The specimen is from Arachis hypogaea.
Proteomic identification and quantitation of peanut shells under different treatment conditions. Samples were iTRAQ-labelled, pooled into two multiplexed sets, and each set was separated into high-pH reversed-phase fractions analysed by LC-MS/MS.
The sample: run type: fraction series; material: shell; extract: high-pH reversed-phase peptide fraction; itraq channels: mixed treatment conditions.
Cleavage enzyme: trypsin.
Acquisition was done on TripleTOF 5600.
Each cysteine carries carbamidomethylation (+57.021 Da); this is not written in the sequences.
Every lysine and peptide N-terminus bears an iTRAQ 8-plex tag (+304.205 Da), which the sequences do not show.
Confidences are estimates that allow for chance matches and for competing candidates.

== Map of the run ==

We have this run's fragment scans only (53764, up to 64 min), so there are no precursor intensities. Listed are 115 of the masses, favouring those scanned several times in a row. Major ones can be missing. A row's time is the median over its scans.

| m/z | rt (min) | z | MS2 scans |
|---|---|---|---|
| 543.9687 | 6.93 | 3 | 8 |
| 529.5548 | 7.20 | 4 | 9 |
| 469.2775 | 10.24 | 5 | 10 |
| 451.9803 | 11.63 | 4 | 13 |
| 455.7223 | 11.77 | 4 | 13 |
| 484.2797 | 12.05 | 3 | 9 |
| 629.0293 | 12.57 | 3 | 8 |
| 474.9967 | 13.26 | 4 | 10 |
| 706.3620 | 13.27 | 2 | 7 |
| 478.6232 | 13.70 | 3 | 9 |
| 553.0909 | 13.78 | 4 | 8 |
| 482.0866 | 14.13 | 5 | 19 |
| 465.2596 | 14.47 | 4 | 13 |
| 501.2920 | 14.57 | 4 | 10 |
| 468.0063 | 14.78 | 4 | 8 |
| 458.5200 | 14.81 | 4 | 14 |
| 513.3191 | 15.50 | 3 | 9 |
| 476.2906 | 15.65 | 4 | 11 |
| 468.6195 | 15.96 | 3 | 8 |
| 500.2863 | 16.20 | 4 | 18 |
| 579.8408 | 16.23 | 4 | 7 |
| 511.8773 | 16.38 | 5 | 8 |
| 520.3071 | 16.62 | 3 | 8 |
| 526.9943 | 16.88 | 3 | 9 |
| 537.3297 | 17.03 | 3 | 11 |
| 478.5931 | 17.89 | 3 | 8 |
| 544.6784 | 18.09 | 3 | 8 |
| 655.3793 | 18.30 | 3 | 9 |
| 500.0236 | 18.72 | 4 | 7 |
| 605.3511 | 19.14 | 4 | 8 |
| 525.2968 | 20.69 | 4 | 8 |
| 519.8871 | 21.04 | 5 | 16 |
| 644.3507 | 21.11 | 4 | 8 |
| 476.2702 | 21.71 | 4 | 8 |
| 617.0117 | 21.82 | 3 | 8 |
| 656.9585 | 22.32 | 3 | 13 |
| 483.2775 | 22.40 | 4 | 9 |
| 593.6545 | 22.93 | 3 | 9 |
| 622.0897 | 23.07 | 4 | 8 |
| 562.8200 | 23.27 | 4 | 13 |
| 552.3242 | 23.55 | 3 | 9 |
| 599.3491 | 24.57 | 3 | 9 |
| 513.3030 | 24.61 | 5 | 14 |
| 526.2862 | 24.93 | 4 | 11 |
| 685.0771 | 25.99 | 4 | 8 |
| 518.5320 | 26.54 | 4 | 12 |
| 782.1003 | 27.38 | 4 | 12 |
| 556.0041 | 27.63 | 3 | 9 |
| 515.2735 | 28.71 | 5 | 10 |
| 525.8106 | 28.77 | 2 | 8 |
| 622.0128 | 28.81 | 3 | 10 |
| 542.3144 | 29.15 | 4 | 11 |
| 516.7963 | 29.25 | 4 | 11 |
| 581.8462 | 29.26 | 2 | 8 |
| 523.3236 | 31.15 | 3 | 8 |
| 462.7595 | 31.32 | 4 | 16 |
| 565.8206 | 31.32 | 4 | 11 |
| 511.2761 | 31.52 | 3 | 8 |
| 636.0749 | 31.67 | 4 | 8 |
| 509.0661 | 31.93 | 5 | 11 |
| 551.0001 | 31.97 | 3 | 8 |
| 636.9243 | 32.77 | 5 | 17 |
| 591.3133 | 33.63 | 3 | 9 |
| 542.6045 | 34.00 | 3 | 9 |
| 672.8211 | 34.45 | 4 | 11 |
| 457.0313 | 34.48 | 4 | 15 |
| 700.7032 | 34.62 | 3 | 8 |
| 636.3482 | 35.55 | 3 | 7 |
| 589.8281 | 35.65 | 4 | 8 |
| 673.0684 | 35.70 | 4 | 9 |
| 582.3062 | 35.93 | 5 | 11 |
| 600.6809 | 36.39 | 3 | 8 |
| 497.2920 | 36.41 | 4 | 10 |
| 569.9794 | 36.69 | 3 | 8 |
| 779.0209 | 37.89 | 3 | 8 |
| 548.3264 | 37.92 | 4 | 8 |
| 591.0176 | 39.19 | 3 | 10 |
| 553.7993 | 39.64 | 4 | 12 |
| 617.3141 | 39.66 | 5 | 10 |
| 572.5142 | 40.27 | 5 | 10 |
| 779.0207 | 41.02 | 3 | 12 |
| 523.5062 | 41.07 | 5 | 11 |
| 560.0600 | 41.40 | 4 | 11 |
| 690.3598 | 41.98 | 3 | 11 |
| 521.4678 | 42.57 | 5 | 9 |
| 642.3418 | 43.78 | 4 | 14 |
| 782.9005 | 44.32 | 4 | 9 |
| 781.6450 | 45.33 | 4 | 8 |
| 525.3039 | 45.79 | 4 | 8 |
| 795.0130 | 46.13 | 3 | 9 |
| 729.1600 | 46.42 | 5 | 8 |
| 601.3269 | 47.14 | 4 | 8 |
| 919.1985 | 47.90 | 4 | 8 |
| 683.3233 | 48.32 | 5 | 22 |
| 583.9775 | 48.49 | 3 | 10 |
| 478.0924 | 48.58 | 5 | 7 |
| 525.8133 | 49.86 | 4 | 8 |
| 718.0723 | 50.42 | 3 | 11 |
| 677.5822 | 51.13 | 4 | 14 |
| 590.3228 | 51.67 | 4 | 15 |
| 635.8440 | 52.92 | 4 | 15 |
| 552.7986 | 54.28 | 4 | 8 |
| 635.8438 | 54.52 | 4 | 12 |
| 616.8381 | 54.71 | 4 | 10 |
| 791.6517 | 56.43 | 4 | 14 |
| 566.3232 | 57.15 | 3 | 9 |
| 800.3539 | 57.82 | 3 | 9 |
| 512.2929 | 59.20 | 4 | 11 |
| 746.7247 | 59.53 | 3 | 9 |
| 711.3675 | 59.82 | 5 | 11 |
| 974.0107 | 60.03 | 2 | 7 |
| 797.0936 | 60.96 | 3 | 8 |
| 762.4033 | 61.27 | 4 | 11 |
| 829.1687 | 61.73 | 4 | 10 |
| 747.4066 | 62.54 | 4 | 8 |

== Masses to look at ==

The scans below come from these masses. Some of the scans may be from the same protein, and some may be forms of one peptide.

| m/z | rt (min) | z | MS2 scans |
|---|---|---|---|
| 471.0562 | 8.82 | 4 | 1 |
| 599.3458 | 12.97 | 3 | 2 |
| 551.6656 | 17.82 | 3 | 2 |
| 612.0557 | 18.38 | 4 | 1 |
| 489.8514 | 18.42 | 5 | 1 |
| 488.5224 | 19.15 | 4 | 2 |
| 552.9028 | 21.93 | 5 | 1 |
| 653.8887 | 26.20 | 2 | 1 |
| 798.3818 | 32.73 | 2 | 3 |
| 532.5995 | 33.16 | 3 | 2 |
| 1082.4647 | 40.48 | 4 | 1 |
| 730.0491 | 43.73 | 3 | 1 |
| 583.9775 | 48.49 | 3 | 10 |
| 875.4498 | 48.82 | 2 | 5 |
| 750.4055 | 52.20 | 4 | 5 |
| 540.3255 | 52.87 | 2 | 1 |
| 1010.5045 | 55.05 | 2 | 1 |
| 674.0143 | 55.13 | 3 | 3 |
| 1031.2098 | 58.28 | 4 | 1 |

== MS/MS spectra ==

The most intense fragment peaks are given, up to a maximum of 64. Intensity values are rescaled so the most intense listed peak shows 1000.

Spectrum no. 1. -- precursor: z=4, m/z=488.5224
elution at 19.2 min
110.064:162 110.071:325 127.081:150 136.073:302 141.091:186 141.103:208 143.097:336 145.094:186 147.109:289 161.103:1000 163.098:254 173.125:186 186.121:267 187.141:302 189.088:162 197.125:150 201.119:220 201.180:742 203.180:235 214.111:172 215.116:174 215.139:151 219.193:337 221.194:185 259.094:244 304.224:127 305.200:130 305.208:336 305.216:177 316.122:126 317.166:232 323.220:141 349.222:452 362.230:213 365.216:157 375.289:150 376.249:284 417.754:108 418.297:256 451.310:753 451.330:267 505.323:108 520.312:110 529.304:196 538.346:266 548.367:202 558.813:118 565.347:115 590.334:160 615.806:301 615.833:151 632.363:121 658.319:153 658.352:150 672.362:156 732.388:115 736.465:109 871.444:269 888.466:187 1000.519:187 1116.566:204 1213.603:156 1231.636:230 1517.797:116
Likeliest peptide: unassigned

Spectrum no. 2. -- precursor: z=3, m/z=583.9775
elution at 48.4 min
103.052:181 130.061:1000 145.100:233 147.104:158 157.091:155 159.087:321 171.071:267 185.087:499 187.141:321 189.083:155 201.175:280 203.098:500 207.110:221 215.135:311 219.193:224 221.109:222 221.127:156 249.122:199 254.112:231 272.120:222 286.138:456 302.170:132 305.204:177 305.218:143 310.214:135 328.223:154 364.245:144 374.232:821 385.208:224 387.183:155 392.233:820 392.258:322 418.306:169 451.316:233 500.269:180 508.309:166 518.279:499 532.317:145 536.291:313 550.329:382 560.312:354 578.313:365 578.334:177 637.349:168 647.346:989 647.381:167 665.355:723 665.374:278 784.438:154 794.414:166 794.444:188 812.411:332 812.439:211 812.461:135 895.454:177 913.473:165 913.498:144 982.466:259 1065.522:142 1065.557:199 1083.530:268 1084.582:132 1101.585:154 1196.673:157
Likeliest peptide: SWSFTSTLITTTT [99%]
From: Legume lectin domain-containing protein (Ahy_A09g041436, A0A445BCS4)
Fragment annotation: 647.346 -> b3-H2O+, 665.355 -> b3+, 518.279 -> y5-H2O+, 550.329 -> a2+, 578.313 -> p-NH3+++, 560.312 -> b2-H2O+, 812.411 -> b4+, 536.291 -> y5+, 1083.530 -> b7-H2O+, 221.109 -> y2+, 578.334 -> b2+, 895.454 -> b5-H2O+, 637.349 -> a3+, 794.414 -> b4-H2O+, 913.473 -> b5+, 328.223 -> TLI internal, 364.245 -> a1+, 310.214 -> TLI-H2O internal, 302.170 -> STL internal

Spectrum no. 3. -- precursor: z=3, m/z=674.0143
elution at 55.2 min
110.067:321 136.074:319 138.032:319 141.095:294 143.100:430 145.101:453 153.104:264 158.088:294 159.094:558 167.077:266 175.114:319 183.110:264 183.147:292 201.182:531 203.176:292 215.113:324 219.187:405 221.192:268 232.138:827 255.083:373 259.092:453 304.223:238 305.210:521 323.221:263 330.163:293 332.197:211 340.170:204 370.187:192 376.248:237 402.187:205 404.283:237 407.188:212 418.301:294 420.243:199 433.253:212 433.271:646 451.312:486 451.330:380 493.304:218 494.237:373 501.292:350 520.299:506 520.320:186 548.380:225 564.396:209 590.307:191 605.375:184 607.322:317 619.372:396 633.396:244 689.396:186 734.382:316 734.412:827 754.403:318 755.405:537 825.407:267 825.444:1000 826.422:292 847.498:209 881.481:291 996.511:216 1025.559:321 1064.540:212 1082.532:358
Likeliest peptide: QSVDFNSIAFLFDGR [99%]
From: cellulase (Ahy_A07g031246, A0A445C3B0)
Fragment annotation: 232.138 -> y2+, 734.412 -> b4+, 433.271 -> b1+, 520.299 -> b2+, 619.372 -> b3+, 494.237 -> y4+, 1082.532 -> b7+, 215.113 -> y2-NH3+, 1025.559 -> y9+, 754.403 -> y6+, 607.322 -> y5+, 881.481 -> b5+, 1064.540 -> b7-H2O+, 332.197 -> IAF internal

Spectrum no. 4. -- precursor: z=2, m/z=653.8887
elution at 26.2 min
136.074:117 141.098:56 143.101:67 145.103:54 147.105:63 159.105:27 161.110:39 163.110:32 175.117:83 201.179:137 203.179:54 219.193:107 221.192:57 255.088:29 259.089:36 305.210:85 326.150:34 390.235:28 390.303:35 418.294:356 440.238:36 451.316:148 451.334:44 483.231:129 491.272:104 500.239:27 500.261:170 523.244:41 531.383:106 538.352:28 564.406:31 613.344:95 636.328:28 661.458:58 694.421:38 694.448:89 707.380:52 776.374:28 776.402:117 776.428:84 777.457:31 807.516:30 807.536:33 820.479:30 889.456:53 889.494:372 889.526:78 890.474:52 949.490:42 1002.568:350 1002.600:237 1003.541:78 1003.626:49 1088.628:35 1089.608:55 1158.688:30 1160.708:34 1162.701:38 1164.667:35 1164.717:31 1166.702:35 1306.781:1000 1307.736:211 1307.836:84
Likeliest peptide: ILYLPGGNR [99%]
From: XS domain-containing protein (Ahy_B02g058711, A0A445AFA0)
Fragment annotation: 1306.781 -> p+, 889.494 -> y8+, 418.294 -> b1+, 500.261 -> y5+, 483.231 -> y5-NH3+, 136.074 -> imm. Y, 776.402 -> y7+, 531.383 -> b2+, 613.344 -> y6+, 694.448 -> b3+, 175.117 -> y1+, 390.303 -> a1+, 326.150 -> PGGN internal, 807.536 -> b4+

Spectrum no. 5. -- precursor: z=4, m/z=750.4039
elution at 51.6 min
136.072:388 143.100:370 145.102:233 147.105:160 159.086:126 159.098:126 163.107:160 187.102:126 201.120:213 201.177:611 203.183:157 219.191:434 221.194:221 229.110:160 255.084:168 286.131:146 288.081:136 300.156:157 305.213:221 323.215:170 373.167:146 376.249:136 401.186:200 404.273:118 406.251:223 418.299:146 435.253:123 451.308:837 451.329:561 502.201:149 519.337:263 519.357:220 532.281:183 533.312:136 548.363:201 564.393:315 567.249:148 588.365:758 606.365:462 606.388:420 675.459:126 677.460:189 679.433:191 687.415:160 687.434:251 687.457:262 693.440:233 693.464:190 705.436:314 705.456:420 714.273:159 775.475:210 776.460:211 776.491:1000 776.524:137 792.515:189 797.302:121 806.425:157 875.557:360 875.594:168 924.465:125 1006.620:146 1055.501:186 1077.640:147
Likeliest peptide: TLSVAVTN[+0.9840]DN[+0.9840]GDITTIADVVELK [40%]; TLSVAVTNDN[+0.9840]GDITTIADVVELK with an M+1 precursor [35%]; TLSVAVTN[+0.9840]DNGDITTIADVVELK with an M+1 precursor [5%]
From: Legume lectin domain-containing protein (Ahy_A09g041436, A0A445BCS4)
Fragment annotation, taking the likeliest candidate: 776.491 -> b5+, 451.308 -> y1+, 588.365 -> b3-H2O+, 606.365 -> b3+, 875.557 -> b6+, 564.393 -> y2+, 705.436 -> b4+, 519.337 -> b2+, 687.434 -> b4-H2O+, 693.440 -> y3+, 406.251 -> b1+, 305.213 -> intact tag, 775.475 -> y4-NH3+, 792.515 -> y4+, 300.156 -> IAD internal, 1077.640 -> y7+, 1006.620 -> y6+, 288.081 -> DN[+0.9840]G internal

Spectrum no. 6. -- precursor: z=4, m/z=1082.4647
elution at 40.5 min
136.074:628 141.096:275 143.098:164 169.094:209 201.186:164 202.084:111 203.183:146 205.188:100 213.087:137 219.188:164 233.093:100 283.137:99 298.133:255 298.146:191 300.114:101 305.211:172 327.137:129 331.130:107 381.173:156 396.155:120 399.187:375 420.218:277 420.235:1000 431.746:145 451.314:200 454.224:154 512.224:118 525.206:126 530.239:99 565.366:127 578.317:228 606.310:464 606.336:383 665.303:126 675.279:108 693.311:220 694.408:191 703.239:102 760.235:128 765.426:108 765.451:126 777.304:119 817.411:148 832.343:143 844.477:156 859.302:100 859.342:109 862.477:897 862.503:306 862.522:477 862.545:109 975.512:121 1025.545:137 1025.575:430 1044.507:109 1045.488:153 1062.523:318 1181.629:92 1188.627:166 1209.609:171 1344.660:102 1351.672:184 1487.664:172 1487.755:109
Likeliest peptide: DWPNTGSFYDTPDSGGECGVPAETMYYYPAENK [90%]
From: Purple acid phosphatase (Ahy_A08g041228, A0A445C231)
Fragment annotation: 420.235 -> b1+, 136.074 -> imm. Y, 606.310 -> b2+, 399.187 -> PAET internal, 1062.523 -> b7+, 862.503 -> y5+, 578.317 -> a2+, 451.314 -> y1+, 694.408 -> y3+, 1351.672 -> y8+, 305.211 -> intact tag, 1487.664 -> b10+, 1188.627 -> y7+, 844.477 -> y5-H2O+, 1045.488 -> b7-NH3+, 817.411 -> b4+, 431.746 -> y5++, 1025.545 -> y6+, 565.366 -> y2+, 765.451 -> y4+, 396.155 -> TMY internal, 1044.507 -> b7-H2O+

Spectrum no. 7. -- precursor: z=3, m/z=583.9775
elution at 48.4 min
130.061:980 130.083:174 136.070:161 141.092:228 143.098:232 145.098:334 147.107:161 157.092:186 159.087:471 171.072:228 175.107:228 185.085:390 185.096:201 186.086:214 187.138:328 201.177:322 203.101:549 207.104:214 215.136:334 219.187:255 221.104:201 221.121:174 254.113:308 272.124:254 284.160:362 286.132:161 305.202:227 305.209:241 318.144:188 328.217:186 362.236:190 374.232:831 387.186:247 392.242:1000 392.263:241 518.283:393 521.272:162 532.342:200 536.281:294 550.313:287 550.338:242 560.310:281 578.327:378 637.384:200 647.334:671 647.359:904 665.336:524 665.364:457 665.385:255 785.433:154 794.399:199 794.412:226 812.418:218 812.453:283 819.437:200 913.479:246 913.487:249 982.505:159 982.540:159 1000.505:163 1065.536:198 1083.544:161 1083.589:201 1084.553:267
Same precursor as scan 2 and at about the same time. Recurring here: that scan's b2+, b3+, b4+ and b5+.
Likeliest peptide: SWSFTSTLITTTT [99%]
From: Legume lectin domain-containing protein (Ahy_A09g041436, A0A445BCS4)
Fragment annotation: 392.242 -> b1+, 647.334 -> b3-H2O+, 203.101 -> y2-H2O+, 665.364 -> b3+, 518.283 -> y5-H2O+, 578.327 -> b2+, 560.310 -> b2-H2O+, 913.479 -> b5+, 550.338 -> a2+, 794.412 -> b4-H2O+, 812.418 -> b4+, 819.437 -> y8-H2O+, 1000.505 -> b6+, 1083.544 -> b7-H2O+, 982.505 -> b6-H2O+

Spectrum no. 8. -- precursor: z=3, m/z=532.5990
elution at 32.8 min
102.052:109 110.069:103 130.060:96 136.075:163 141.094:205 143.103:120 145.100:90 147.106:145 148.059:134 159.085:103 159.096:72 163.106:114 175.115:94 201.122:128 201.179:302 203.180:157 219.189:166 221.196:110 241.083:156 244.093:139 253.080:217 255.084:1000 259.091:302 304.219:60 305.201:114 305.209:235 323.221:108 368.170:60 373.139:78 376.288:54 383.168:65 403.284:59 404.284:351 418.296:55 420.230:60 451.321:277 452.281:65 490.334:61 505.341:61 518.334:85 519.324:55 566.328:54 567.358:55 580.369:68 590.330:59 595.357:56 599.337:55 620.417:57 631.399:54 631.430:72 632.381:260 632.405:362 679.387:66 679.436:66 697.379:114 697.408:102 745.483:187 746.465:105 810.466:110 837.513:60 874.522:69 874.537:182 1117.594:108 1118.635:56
Likeliest peptide: VEVIEAGDAMEE [98%]
From: proteasome endopeptidase complex (Ahy_A05g023278, A0A445D336)
Fragment annotation: 404.284 -> b1+, 259.091 -> y2-H2O+, 632.381 -> b3+, 305.209 -> intact tag, 745.483 -> b4+, 148.059 -> y1+, 1117.594 -> b8+, 874.522 -> b5+, 376.288 -> a1+

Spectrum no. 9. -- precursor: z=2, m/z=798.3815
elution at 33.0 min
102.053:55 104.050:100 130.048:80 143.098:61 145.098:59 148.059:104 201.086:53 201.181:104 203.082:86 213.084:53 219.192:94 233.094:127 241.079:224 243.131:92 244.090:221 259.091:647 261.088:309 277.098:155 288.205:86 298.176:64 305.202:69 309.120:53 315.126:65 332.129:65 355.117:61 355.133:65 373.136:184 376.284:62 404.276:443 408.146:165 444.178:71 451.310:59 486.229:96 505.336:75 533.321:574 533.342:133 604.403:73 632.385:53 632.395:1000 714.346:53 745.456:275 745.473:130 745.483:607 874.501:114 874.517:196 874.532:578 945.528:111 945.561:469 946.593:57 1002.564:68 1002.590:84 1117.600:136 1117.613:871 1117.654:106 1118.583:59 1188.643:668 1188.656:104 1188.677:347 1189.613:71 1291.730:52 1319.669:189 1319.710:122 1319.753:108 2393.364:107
Same neutral mass as scan 8, at another charge and at about the same time. The peaks in common include scan 8's b1+, b3+, b4+, b5+, b8+ and y1+.
Likeliest peptide: VEVIEAGDAMEE [99%]
From: proteasome endopeptidase complex (Ahy_A05g023278, A0A445D336)
Fragment annotation: 632.395 -> b3+, 1188.643 -> b9+, 259.091 -> y2-H2O+, 533.321 -> b2+, 945.561 -> b6+, 404.276 -> b1+, 261.088 -> ME internal, 244.090 -> AGD internal, 874.517 -> b5+, 1319.669 -> b10+, 373.136 -> EAGD internal, 408.146 -> y3+, 277.098 -> y2+, 1117.600 -> b8+, 745.473 -> b4+, 233.094 -> ME-CO internal, 148.059 -> y1+, 104.050 -> imm. M, 243.131 -> IE internal, 203.082 -> AM internal, 1002.590 -> b7+, 130.048 -> y1-H2O+, 505.336 -> a2+, 604.403 -> a3+, 332.129 -> AME internal, 315.126 -> AGDA internal, 376.284 -> a1+, 102.053 -> imm. E, 201.086 -> EA internal

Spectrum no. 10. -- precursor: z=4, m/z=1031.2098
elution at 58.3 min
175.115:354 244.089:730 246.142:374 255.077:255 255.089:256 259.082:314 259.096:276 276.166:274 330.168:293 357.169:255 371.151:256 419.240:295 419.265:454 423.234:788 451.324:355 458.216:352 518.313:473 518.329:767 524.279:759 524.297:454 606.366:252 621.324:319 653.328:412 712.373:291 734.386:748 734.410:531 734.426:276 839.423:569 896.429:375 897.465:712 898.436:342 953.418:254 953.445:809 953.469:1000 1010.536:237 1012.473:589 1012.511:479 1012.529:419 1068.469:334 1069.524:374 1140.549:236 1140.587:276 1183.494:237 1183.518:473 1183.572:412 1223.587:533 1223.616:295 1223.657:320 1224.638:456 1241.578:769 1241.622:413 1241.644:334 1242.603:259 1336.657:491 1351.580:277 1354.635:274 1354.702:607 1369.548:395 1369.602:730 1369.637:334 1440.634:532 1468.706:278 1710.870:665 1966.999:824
Likeliest peptide: NVSEYDQTIDQLAQGVADTTLDAGEDDGGWETFTR [99%]
From: XS domain-containing protein (Ahy_B02g058711, A0A445AFA0)
Fragment annotation: 1966.999 -> b15+, 953.445 -> y8+, 423.234 -> y3+, 1241.578 -> b8+, 518.329 -> b2+, 524.279 -> y4+, 897.465 -> b5+, 1710.870 -> b12+, 1354.702 -> b9+, 1012.473 -> b6+, 1223.587 -> b8-H2O+, 734.410 -> b4+, 1336.657 -> b9-H2O+, 653.328 -> y5+, 1369.548 -> y12+, 896.429 -> y7+, 1068.469 -> y9+, 330.168 -> TID internal, 1351.580 -> y12-H2O+, 276.166 -> y2+, 1183.494 -> y10+, 1140.549 -> b7+

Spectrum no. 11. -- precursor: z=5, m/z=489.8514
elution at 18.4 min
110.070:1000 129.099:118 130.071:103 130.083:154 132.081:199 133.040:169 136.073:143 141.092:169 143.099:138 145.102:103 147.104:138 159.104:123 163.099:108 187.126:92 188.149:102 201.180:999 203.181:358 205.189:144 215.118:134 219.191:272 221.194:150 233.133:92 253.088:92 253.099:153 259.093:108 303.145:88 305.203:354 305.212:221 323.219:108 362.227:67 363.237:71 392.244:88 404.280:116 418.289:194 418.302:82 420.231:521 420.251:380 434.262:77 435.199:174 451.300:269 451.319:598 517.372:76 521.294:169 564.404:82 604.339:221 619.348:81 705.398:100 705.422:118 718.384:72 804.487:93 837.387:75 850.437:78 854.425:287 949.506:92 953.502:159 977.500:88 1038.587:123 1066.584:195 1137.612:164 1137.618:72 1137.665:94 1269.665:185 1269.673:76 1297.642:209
Likeliest peptide: DYRDVLACVHDGCEK [90%]
From: Purple acid phosphatase (Ahy_A08g041228, A0A445C231)
Fragment annotation: 110.070 -> imm. H, 451.319 -> y1+, 854.425 -> b4+, 305.212 -> intact tag, 1297.642 -> b8+, 1066.584 -> b6+, 435.199 -> YRD internal, 953.502 -> b5+, 136.073 -> imm. Y, 1038.587 -> a6+, 392.244 -> a1+, 1137.618 -> b7+

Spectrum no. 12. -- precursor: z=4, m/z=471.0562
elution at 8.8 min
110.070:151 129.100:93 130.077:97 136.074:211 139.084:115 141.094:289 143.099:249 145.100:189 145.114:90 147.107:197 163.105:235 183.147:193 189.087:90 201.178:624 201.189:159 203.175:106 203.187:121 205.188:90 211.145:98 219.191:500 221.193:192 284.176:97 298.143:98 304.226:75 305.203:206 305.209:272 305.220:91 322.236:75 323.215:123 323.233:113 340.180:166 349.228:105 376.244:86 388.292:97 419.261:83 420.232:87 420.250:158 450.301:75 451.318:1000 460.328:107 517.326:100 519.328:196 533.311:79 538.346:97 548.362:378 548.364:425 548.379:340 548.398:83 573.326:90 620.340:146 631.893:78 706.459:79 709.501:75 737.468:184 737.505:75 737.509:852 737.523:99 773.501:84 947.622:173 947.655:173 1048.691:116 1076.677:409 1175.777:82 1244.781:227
Likeliest peptide: KPIEVSAPK [90%]
From: MOB kinase activator-like (Ahy_B10g100306, A0A444WW98)
Fragment annotation: 451.318 -> y1+, 737.509 -> b1+, 548.364 -> y2+, 1076.677 -> b4+, 305.209 -> intact tag, 1244.781 -> b6-H2O+, 947.655 -> b3+, 1048.691 -> a4+, 1175.777 -> b5+, 631.893 -> b6++, 709.501 -> a1+

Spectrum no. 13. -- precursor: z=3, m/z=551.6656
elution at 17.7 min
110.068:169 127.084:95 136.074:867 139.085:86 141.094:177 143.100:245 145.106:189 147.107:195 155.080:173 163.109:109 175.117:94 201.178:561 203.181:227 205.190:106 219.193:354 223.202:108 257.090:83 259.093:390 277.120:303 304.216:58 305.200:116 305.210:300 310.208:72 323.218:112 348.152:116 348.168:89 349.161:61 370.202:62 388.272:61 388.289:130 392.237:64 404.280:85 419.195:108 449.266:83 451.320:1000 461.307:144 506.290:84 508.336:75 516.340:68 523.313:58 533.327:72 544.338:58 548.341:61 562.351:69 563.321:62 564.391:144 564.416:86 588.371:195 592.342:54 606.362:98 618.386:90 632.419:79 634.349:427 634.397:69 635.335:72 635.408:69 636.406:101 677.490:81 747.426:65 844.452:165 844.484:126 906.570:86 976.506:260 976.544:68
Likeliest peptide: SGGQLGGDLLK [99%]
From: Diacylglycerol kinase (Ahy_A08g039720, A0A445BX33)
Fragment annotation: 451.320 -> y1+, 634.349 -> b4+, 976.506 -> b8+, 844.452 -> b7-NH3+, 564.391 -> y2+, 906.570 -> y6+, 506.290 -> b3+, 449.266 -> b2+, 677.490 -> y3+, 747.426 -> b5+, 392.237 -> b1+

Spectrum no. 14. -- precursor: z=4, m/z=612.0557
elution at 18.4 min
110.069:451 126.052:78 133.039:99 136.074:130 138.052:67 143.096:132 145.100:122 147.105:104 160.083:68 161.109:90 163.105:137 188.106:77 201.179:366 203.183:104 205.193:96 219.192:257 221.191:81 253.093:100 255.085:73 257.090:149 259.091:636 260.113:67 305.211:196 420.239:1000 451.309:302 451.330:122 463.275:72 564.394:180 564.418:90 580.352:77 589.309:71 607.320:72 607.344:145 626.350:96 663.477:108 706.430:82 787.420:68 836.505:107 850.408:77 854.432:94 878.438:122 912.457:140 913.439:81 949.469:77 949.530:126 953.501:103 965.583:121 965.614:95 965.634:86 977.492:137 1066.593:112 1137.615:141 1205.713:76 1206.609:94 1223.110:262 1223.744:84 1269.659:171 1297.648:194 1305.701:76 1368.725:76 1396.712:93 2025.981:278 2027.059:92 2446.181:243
Same neutral mass as scan 11, in a different charge state and at about the same time. The peaks in common include that scan's b4+, b5+, b6+, b7+ and b8+.
Likeliest peptide: DYRDVLACVHDGCEK [99%]
From: Purple acid phosphatase (Ahy_A08g041228, A0A445C231)
Fragment annotation: 420.239 -> b1+, 110.069 -> imm. H, 2025.981 -> y14+, 1223.110 -> p++, 305.211 -> intact tag, 1297.648 -> b8+, 1269.659 -> a8+, 1137.615 -> b7+, 912.457 -> y5+, 136.074 -> imm. Y, 1066.593 -> b6+, 953.501 -> b5+, 854.432 -> b4+, 1396.712 -> b9+, 580.352 -> y2+, 1368.725 -> a9+

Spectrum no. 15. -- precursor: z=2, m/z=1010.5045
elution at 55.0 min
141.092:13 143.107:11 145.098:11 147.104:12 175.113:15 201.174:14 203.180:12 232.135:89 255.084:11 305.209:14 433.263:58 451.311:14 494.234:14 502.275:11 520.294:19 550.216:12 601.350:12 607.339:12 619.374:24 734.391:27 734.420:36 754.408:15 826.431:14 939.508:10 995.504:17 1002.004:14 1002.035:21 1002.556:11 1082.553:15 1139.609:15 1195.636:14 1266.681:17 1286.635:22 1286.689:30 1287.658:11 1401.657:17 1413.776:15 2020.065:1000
Same neutral mass as scan 3, at another charge and at about the same time. Recurring here: that scan's b1+, b2+, b3+, b7+, y2+ and y4+.
Likeliest peptide: QSVDFNSIAFLFDGR [99%]
From: cellulase (Ahy_A07g031246, A0A445C3B0)
Fragment annotation: 232.135 -> y2+, 433.263 -> b1+, 734.391 -> b4+, 619.374 -> b3+, 1286.635 -> y11+, 520.294 -> b2+, 995.504 -> b6+, 1266.681 -> b9+, 1401.657 -> y12+, 1082.553 -> b7+, 305.209 -> intact tag, 1195.636 -> b8+, 1002.004 -> p-NH3++, 494.234 -> y4+, 601.350 -> b3-H2O+

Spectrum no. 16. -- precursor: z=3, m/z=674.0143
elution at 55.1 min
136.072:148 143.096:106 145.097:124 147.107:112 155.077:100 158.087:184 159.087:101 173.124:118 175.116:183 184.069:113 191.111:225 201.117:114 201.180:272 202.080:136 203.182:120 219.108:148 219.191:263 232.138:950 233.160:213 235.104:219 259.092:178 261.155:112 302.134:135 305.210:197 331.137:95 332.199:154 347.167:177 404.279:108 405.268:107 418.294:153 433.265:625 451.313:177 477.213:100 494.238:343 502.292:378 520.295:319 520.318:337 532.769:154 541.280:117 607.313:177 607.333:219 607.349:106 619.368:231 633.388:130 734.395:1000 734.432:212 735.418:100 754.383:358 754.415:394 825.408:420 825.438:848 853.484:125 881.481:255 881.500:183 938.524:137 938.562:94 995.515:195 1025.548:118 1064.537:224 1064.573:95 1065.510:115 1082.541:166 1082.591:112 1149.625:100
Same precursor as scan 3 and at about the same time. Recurring here: scan 3's b3+, b4+, b5+, b7+, y2+, y4+, y5+ and y9+.
Likeliest peptide: QSVDFNSIAFLFDGR [99%]
From: cellulase (Ahy_A07g031246, A0A445C3B0)
Fragment annotation: 734.395 -> b4+, 232.138 -> y2+, 825.438 -> y7+, 433.265 -> b1+, 502.292 -> b2-H2O+, 754.383 -> y6+, 494.238 -> y4+, 520.295 -> b2+, 881.481 -> b5+, 619.368 -> b3+, 1064.537 -> b7-H2O+, 305.210 -> intact tag, 995.515 -> b6+, 175.116 -> y1+, 607.313 -> y5+, 347.167 -> y3+, 1082.541 -> b7+, 938.524 -> y8+, 202.080 -> NS internal, 302.134 -> SVD internal, 1025.548 -> y9+, 1065.510 -> b7-NH3+, 184.069 -> NS-H2O internal, 477.213 -> y4-NH3+

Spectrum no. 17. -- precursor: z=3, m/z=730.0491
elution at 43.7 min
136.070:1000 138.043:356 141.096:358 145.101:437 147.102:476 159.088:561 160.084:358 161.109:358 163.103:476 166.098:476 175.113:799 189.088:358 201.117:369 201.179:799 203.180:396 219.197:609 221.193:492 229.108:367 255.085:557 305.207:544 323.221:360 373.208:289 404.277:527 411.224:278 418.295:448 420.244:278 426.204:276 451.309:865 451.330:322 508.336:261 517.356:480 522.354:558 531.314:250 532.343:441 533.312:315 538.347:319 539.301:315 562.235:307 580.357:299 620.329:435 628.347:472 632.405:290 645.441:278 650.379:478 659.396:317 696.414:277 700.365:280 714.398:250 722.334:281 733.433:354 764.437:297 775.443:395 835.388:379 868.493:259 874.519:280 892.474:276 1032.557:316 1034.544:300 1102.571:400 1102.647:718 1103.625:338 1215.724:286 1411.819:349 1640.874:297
Likeliest peptide: not identified

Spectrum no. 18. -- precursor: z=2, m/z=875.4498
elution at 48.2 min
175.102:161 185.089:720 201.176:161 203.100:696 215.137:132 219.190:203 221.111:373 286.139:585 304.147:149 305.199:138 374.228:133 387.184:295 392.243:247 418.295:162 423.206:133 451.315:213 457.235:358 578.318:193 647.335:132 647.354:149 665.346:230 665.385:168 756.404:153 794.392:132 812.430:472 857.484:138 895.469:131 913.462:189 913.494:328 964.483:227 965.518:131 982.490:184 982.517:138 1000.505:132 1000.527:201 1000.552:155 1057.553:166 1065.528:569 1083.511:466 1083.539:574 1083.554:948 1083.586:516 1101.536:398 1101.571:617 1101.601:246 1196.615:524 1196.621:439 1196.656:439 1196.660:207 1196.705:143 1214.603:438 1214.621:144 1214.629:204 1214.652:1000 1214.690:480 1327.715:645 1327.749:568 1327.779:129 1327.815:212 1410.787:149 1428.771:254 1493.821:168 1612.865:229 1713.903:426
Same neutral mass as scan 2, in a different charge state and at about the same time. Shared peaks include scan 2's b3+, b4+, b5+ and y2+.
Likeliest peptide: SWSFTSTLITTTT [99%]
From: Legume lectin domain-containing protein (Ahy_A09g041436, A0A445BCS4)
Fragment annotation: 203.100 -> y2-H2O+, 1327.715 -> b9+, 1083.539 -> b7-H2O+, 812.430 -> b4+, 1196.621 -> b8-H2O+, 1101.536 -> b7+, 221.111 -> y2+, 1428.771 -> b10+, 392.243 -> b1+, 665.346 -> b3+, 1612.865 -> b12-H2O+, 1214.629 -> b8+, 578.318 -> b2+, 913.462 -> b5+, 982.490 -> b6-H2O+, 647.354 -> b3-H2O+, 304.147 -> y3-H2O+, 423.206 -> y4+, 1000.505 -> b6+, 895.469 -> b5-H2O+

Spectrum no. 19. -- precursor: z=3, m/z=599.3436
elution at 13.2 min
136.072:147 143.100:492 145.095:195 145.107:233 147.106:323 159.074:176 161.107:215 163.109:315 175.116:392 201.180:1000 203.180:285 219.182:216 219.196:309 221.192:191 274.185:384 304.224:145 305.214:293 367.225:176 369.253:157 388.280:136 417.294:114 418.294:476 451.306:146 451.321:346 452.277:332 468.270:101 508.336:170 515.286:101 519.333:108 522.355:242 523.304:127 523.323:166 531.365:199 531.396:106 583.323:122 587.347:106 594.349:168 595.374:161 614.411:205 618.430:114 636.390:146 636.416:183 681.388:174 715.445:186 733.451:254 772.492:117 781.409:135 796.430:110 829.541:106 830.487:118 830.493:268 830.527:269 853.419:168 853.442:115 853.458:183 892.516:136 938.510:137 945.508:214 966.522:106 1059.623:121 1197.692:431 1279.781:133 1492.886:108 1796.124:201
Likeliest peptide: FAASN[+0.9840]GLPPNAK [98%]
From: Uncharacterized protein (Ahy_B05g073762, A0A444YWX2)
Fragment annotation: 451.321 -> y1+, 452.277 -> b1+, 305.214 -> intact tag, 830.493 -> y5+, 733.451 -> y4+, 522.355 -> y2+, 367.225 -> y4++, 681.388 -> b4+, 594.349 -> b3+, 523.323 -> b2+, 636.390 -> y3+, 853.442 -> b6+, 796.430 -> b5+, 966.522 -> b7+

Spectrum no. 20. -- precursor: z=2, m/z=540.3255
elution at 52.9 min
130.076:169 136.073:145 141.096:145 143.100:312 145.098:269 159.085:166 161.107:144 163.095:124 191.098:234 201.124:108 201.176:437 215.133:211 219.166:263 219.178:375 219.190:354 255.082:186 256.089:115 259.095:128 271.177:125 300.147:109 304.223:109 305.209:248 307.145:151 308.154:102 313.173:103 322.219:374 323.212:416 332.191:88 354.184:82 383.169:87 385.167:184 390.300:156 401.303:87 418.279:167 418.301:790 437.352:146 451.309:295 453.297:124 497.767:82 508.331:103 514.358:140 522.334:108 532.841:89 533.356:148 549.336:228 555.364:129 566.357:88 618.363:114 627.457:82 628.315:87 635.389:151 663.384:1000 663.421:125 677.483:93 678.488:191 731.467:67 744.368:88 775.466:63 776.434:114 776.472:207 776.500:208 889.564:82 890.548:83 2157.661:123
Likeliest peptide: IMNILTA [40%]
From: Legume lectin domain-containing protein (Ahy_A09g041436, A0A445BCS4), if the peptide is right
Fragment annotation: 663.384 -> b3+, 418.301 -> b1+, 549.336 -> b2+, 776.472 -> b4+, 390.300 -> a1+, 635.389 -> a3+, 889.564 -> b5+

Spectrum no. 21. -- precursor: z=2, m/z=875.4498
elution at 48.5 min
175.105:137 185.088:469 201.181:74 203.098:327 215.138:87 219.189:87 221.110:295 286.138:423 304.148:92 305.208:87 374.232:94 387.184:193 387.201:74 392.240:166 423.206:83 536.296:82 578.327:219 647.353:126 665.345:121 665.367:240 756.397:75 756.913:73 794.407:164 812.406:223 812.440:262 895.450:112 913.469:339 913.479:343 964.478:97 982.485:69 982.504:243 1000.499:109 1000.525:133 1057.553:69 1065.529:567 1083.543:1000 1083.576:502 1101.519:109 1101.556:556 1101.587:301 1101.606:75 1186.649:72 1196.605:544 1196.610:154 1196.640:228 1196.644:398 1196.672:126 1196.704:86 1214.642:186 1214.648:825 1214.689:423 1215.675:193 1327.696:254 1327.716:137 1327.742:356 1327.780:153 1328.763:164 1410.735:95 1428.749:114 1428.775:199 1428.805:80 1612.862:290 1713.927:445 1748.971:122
Same precursor as scan 18 and at about the same time. Recurring here: that scan's b5+, b6+, b7+, b8+, b9+, b10+, y2+ and y4+.
Likeliest peptide: SWSFTSTLITTTT [99%]
From: Legume lectin domain-containing protein (Ahy_A09g041436, A0A445BCS4)
Fragment annotation: 1083.543 -> b7-H2O+, 1101.556 -> b7+, 913.469 -> b5+, 221.110 -> y2+, 1612.862 -> b12-H2O+, 812.440 -> b4+, 665.367 -> b3+, 1196.640 -> b8-H2O+, 578.327 -> b2+, 1428.775 -> b10+, 1214.642 -> b8+, 392.240 -> b1+, 794.407 -> b4-H2O+, 1327.716 -> b9+, 647.353 -> b3-H2O+, 895.450 -> b5-H2O+, 1000.499 -> b6+, 1410.735 -> b10-H2O+, 304.148 -> y3-H2O+, 423.206 -> y4+, 536.296 -> y5+, 1186.649 -> a8+, 982.485 -> b6-H2O+

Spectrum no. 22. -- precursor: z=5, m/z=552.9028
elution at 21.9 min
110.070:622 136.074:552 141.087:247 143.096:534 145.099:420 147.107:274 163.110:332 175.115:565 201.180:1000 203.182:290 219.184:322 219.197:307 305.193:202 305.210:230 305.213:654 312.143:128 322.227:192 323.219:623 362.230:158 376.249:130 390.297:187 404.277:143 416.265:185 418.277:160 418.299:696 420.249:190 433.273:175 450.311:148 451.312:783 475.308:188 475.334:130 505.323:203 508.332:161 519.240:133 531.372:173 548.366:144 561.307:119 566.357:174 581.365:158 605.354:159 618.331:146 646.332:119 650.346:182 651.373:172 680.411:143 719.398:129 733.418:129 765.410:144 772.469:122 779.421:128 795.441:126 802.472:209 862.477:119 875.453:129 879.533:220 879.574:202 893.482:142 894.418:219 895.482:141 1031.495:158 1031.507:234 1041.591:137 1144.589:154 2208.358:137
Likeliest peptide: unassigned

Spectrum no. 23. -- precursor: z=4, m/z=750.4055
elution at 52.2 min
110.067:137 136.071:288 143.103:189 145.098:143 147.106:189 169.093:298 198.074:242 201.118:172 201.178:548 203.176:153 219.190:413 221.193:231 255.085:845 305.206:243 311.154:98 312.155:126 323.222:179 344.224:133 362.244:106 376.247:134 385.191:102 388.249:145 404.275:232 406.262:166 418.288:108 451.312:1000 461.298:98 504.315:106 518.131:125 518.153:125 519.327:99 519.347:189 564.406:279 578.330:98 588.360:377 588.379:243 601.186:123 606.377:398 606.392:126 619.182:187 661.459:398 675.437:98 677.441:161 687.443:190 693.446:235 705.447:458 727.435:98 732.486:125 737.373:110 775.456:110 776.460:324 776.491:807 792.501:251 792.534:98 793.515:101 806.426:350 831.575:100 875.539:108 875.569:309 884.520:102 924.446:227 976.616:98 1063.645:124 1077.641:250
Likeliest peptide: TLSVAVTNDN[+0.9840]GDITTIADVVELK with an M+1 precursor [40%]; TLSVAVTN[+0.9840]DN[+0.9840]GDITTIADVVELK [35%]; TLSVAVTN[+0.9840]DNGDITTIADVVELK with an M+1 precursor [10%]
From: Legume lectin domain-containing protein (Ahy_A09g041436, A0A445BCS4)
Fragment annotation, taking the likeliest candidate: 451.312 -> y1+, 776.491 -> b5+, 705.447 -> b4+, 606.377 -> b3+, 588.360 -> b3-H2O+, 564.406 -> y2+, 792.501 -> y4+, 1077.641 -> y7+, 693.446 -> y3+, 687.443 -> b4-H2O+, 519.347 -> b2+, 406.262 -> b1+, 388.249 -> y4-NH3++, 875.539 -> b6+, 675.437 -> y3-H2O+, 976.616 -> b7+

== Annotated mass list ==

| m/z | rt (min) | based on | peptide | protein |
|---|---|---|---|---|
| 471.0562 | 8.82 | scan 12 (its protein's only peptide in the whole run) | KPIEVSAPK | MOB kinase activator-like (A0A444WW98) (rests on one peptide) |
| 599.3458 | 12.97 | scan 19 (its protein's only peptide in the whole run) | FAASN[+0.9840]GLPPNAK | Uncharacterized protein (A0A444YWX2) (rests on one peptide) |
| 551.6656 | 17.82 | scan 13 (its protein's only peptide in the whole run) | SGGQLGGDLLK | Diacylglycerol kinase (A0A445BX33) (rests on one peptide) |
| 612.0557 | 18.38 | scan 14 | DYRDVLACVHDGCEK | Purple acid phosphatase (A0A445C231) |
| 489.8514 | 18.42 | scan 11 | DYRDVLACVHDGCEK | Purple acid phosphatase (A0A445C231) |
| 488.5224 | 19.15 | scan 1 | unknown | - |
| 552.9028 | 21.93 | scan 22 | unknown | - |
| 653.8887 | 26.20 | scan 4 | ILYLPGGNR | XS domain-containing protein (A0A445AFA0) |
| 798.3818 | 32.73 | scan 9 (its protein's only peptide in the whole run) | VEVIEAGDAMEE | proteasome endopeptidase complex (A0A445D336) (rests on one peptide) |
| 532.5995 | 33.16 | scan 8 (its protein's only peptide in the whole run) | VEVIEAGDAMEE | proteasome endopeptidase complex (A0A445D336) (rests on one peptide) |
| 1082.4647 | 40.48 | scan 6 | DWPNTGSFYDTPDSGGECGVPAETMYYYPAENK | Purple acid phosphatase (A0A445C231) |
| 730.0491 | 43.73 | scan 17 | unknown | - |
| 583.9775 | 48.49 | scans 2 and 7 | SWSFTSTLITTTT | Legume lectin domain-containing protein (A0A445BCS4) |
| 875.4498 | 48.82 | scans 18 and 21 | SWSFTSTLITTTT | Legume lectin domain-containing protein (A0A445BCS4) |
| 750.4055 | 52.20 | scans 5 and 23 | TLSVAVTNDN[+0.9840]GDITTIADVVELK with an M+1 precursor (uncertain) | Legume lectin domain-containing protein (A0A445BCS4) |
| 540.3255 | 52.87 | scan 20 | IMNILTA (only a guess) | Legume lectin domain-containing protein (A0A445BCS4), if the peptide is right |
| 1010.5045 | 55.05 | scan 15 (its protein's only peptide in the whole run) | QSVDFNSIAFLFDGR | cellulase (A0A445C3B0) (rests on one peptide) |
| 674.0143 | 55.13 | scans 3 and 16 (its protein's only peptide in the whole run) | QSVDFNSIAFLFDGR | cellulase (A0A445C3B0) (rests on one peptide) |
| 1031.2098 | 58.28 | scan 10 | NVSEYDQTIDQLAQGVADTTLDAGEDDGGWETFTR | XS domain-containing protein (A0A445AFA0) |

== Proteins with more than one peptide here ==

- Scans 2, 5, 7, 18, 21 and 23: 2 peptides of Legume lectin domain-containing protein (Ahy_A09g041436, A0A445BCS4). These scans cover residues 198-220 and 247-259 of its 276 residues. Scan 20 may belong here too.
- Scans 4 and 10: 2 peptides of XS domain-containing protein (Ahy_B02g058711, A0A445AFA0). These scans cover residues 25-59 and 412-420 of its 649 residues.
- Scans 6, 11 and 14: 2 peptides of Purple acid phosphatase (Ahy_A08g041228, A0A445C231). These scans cover residues 390-422 and 611-625 of its 630 residues.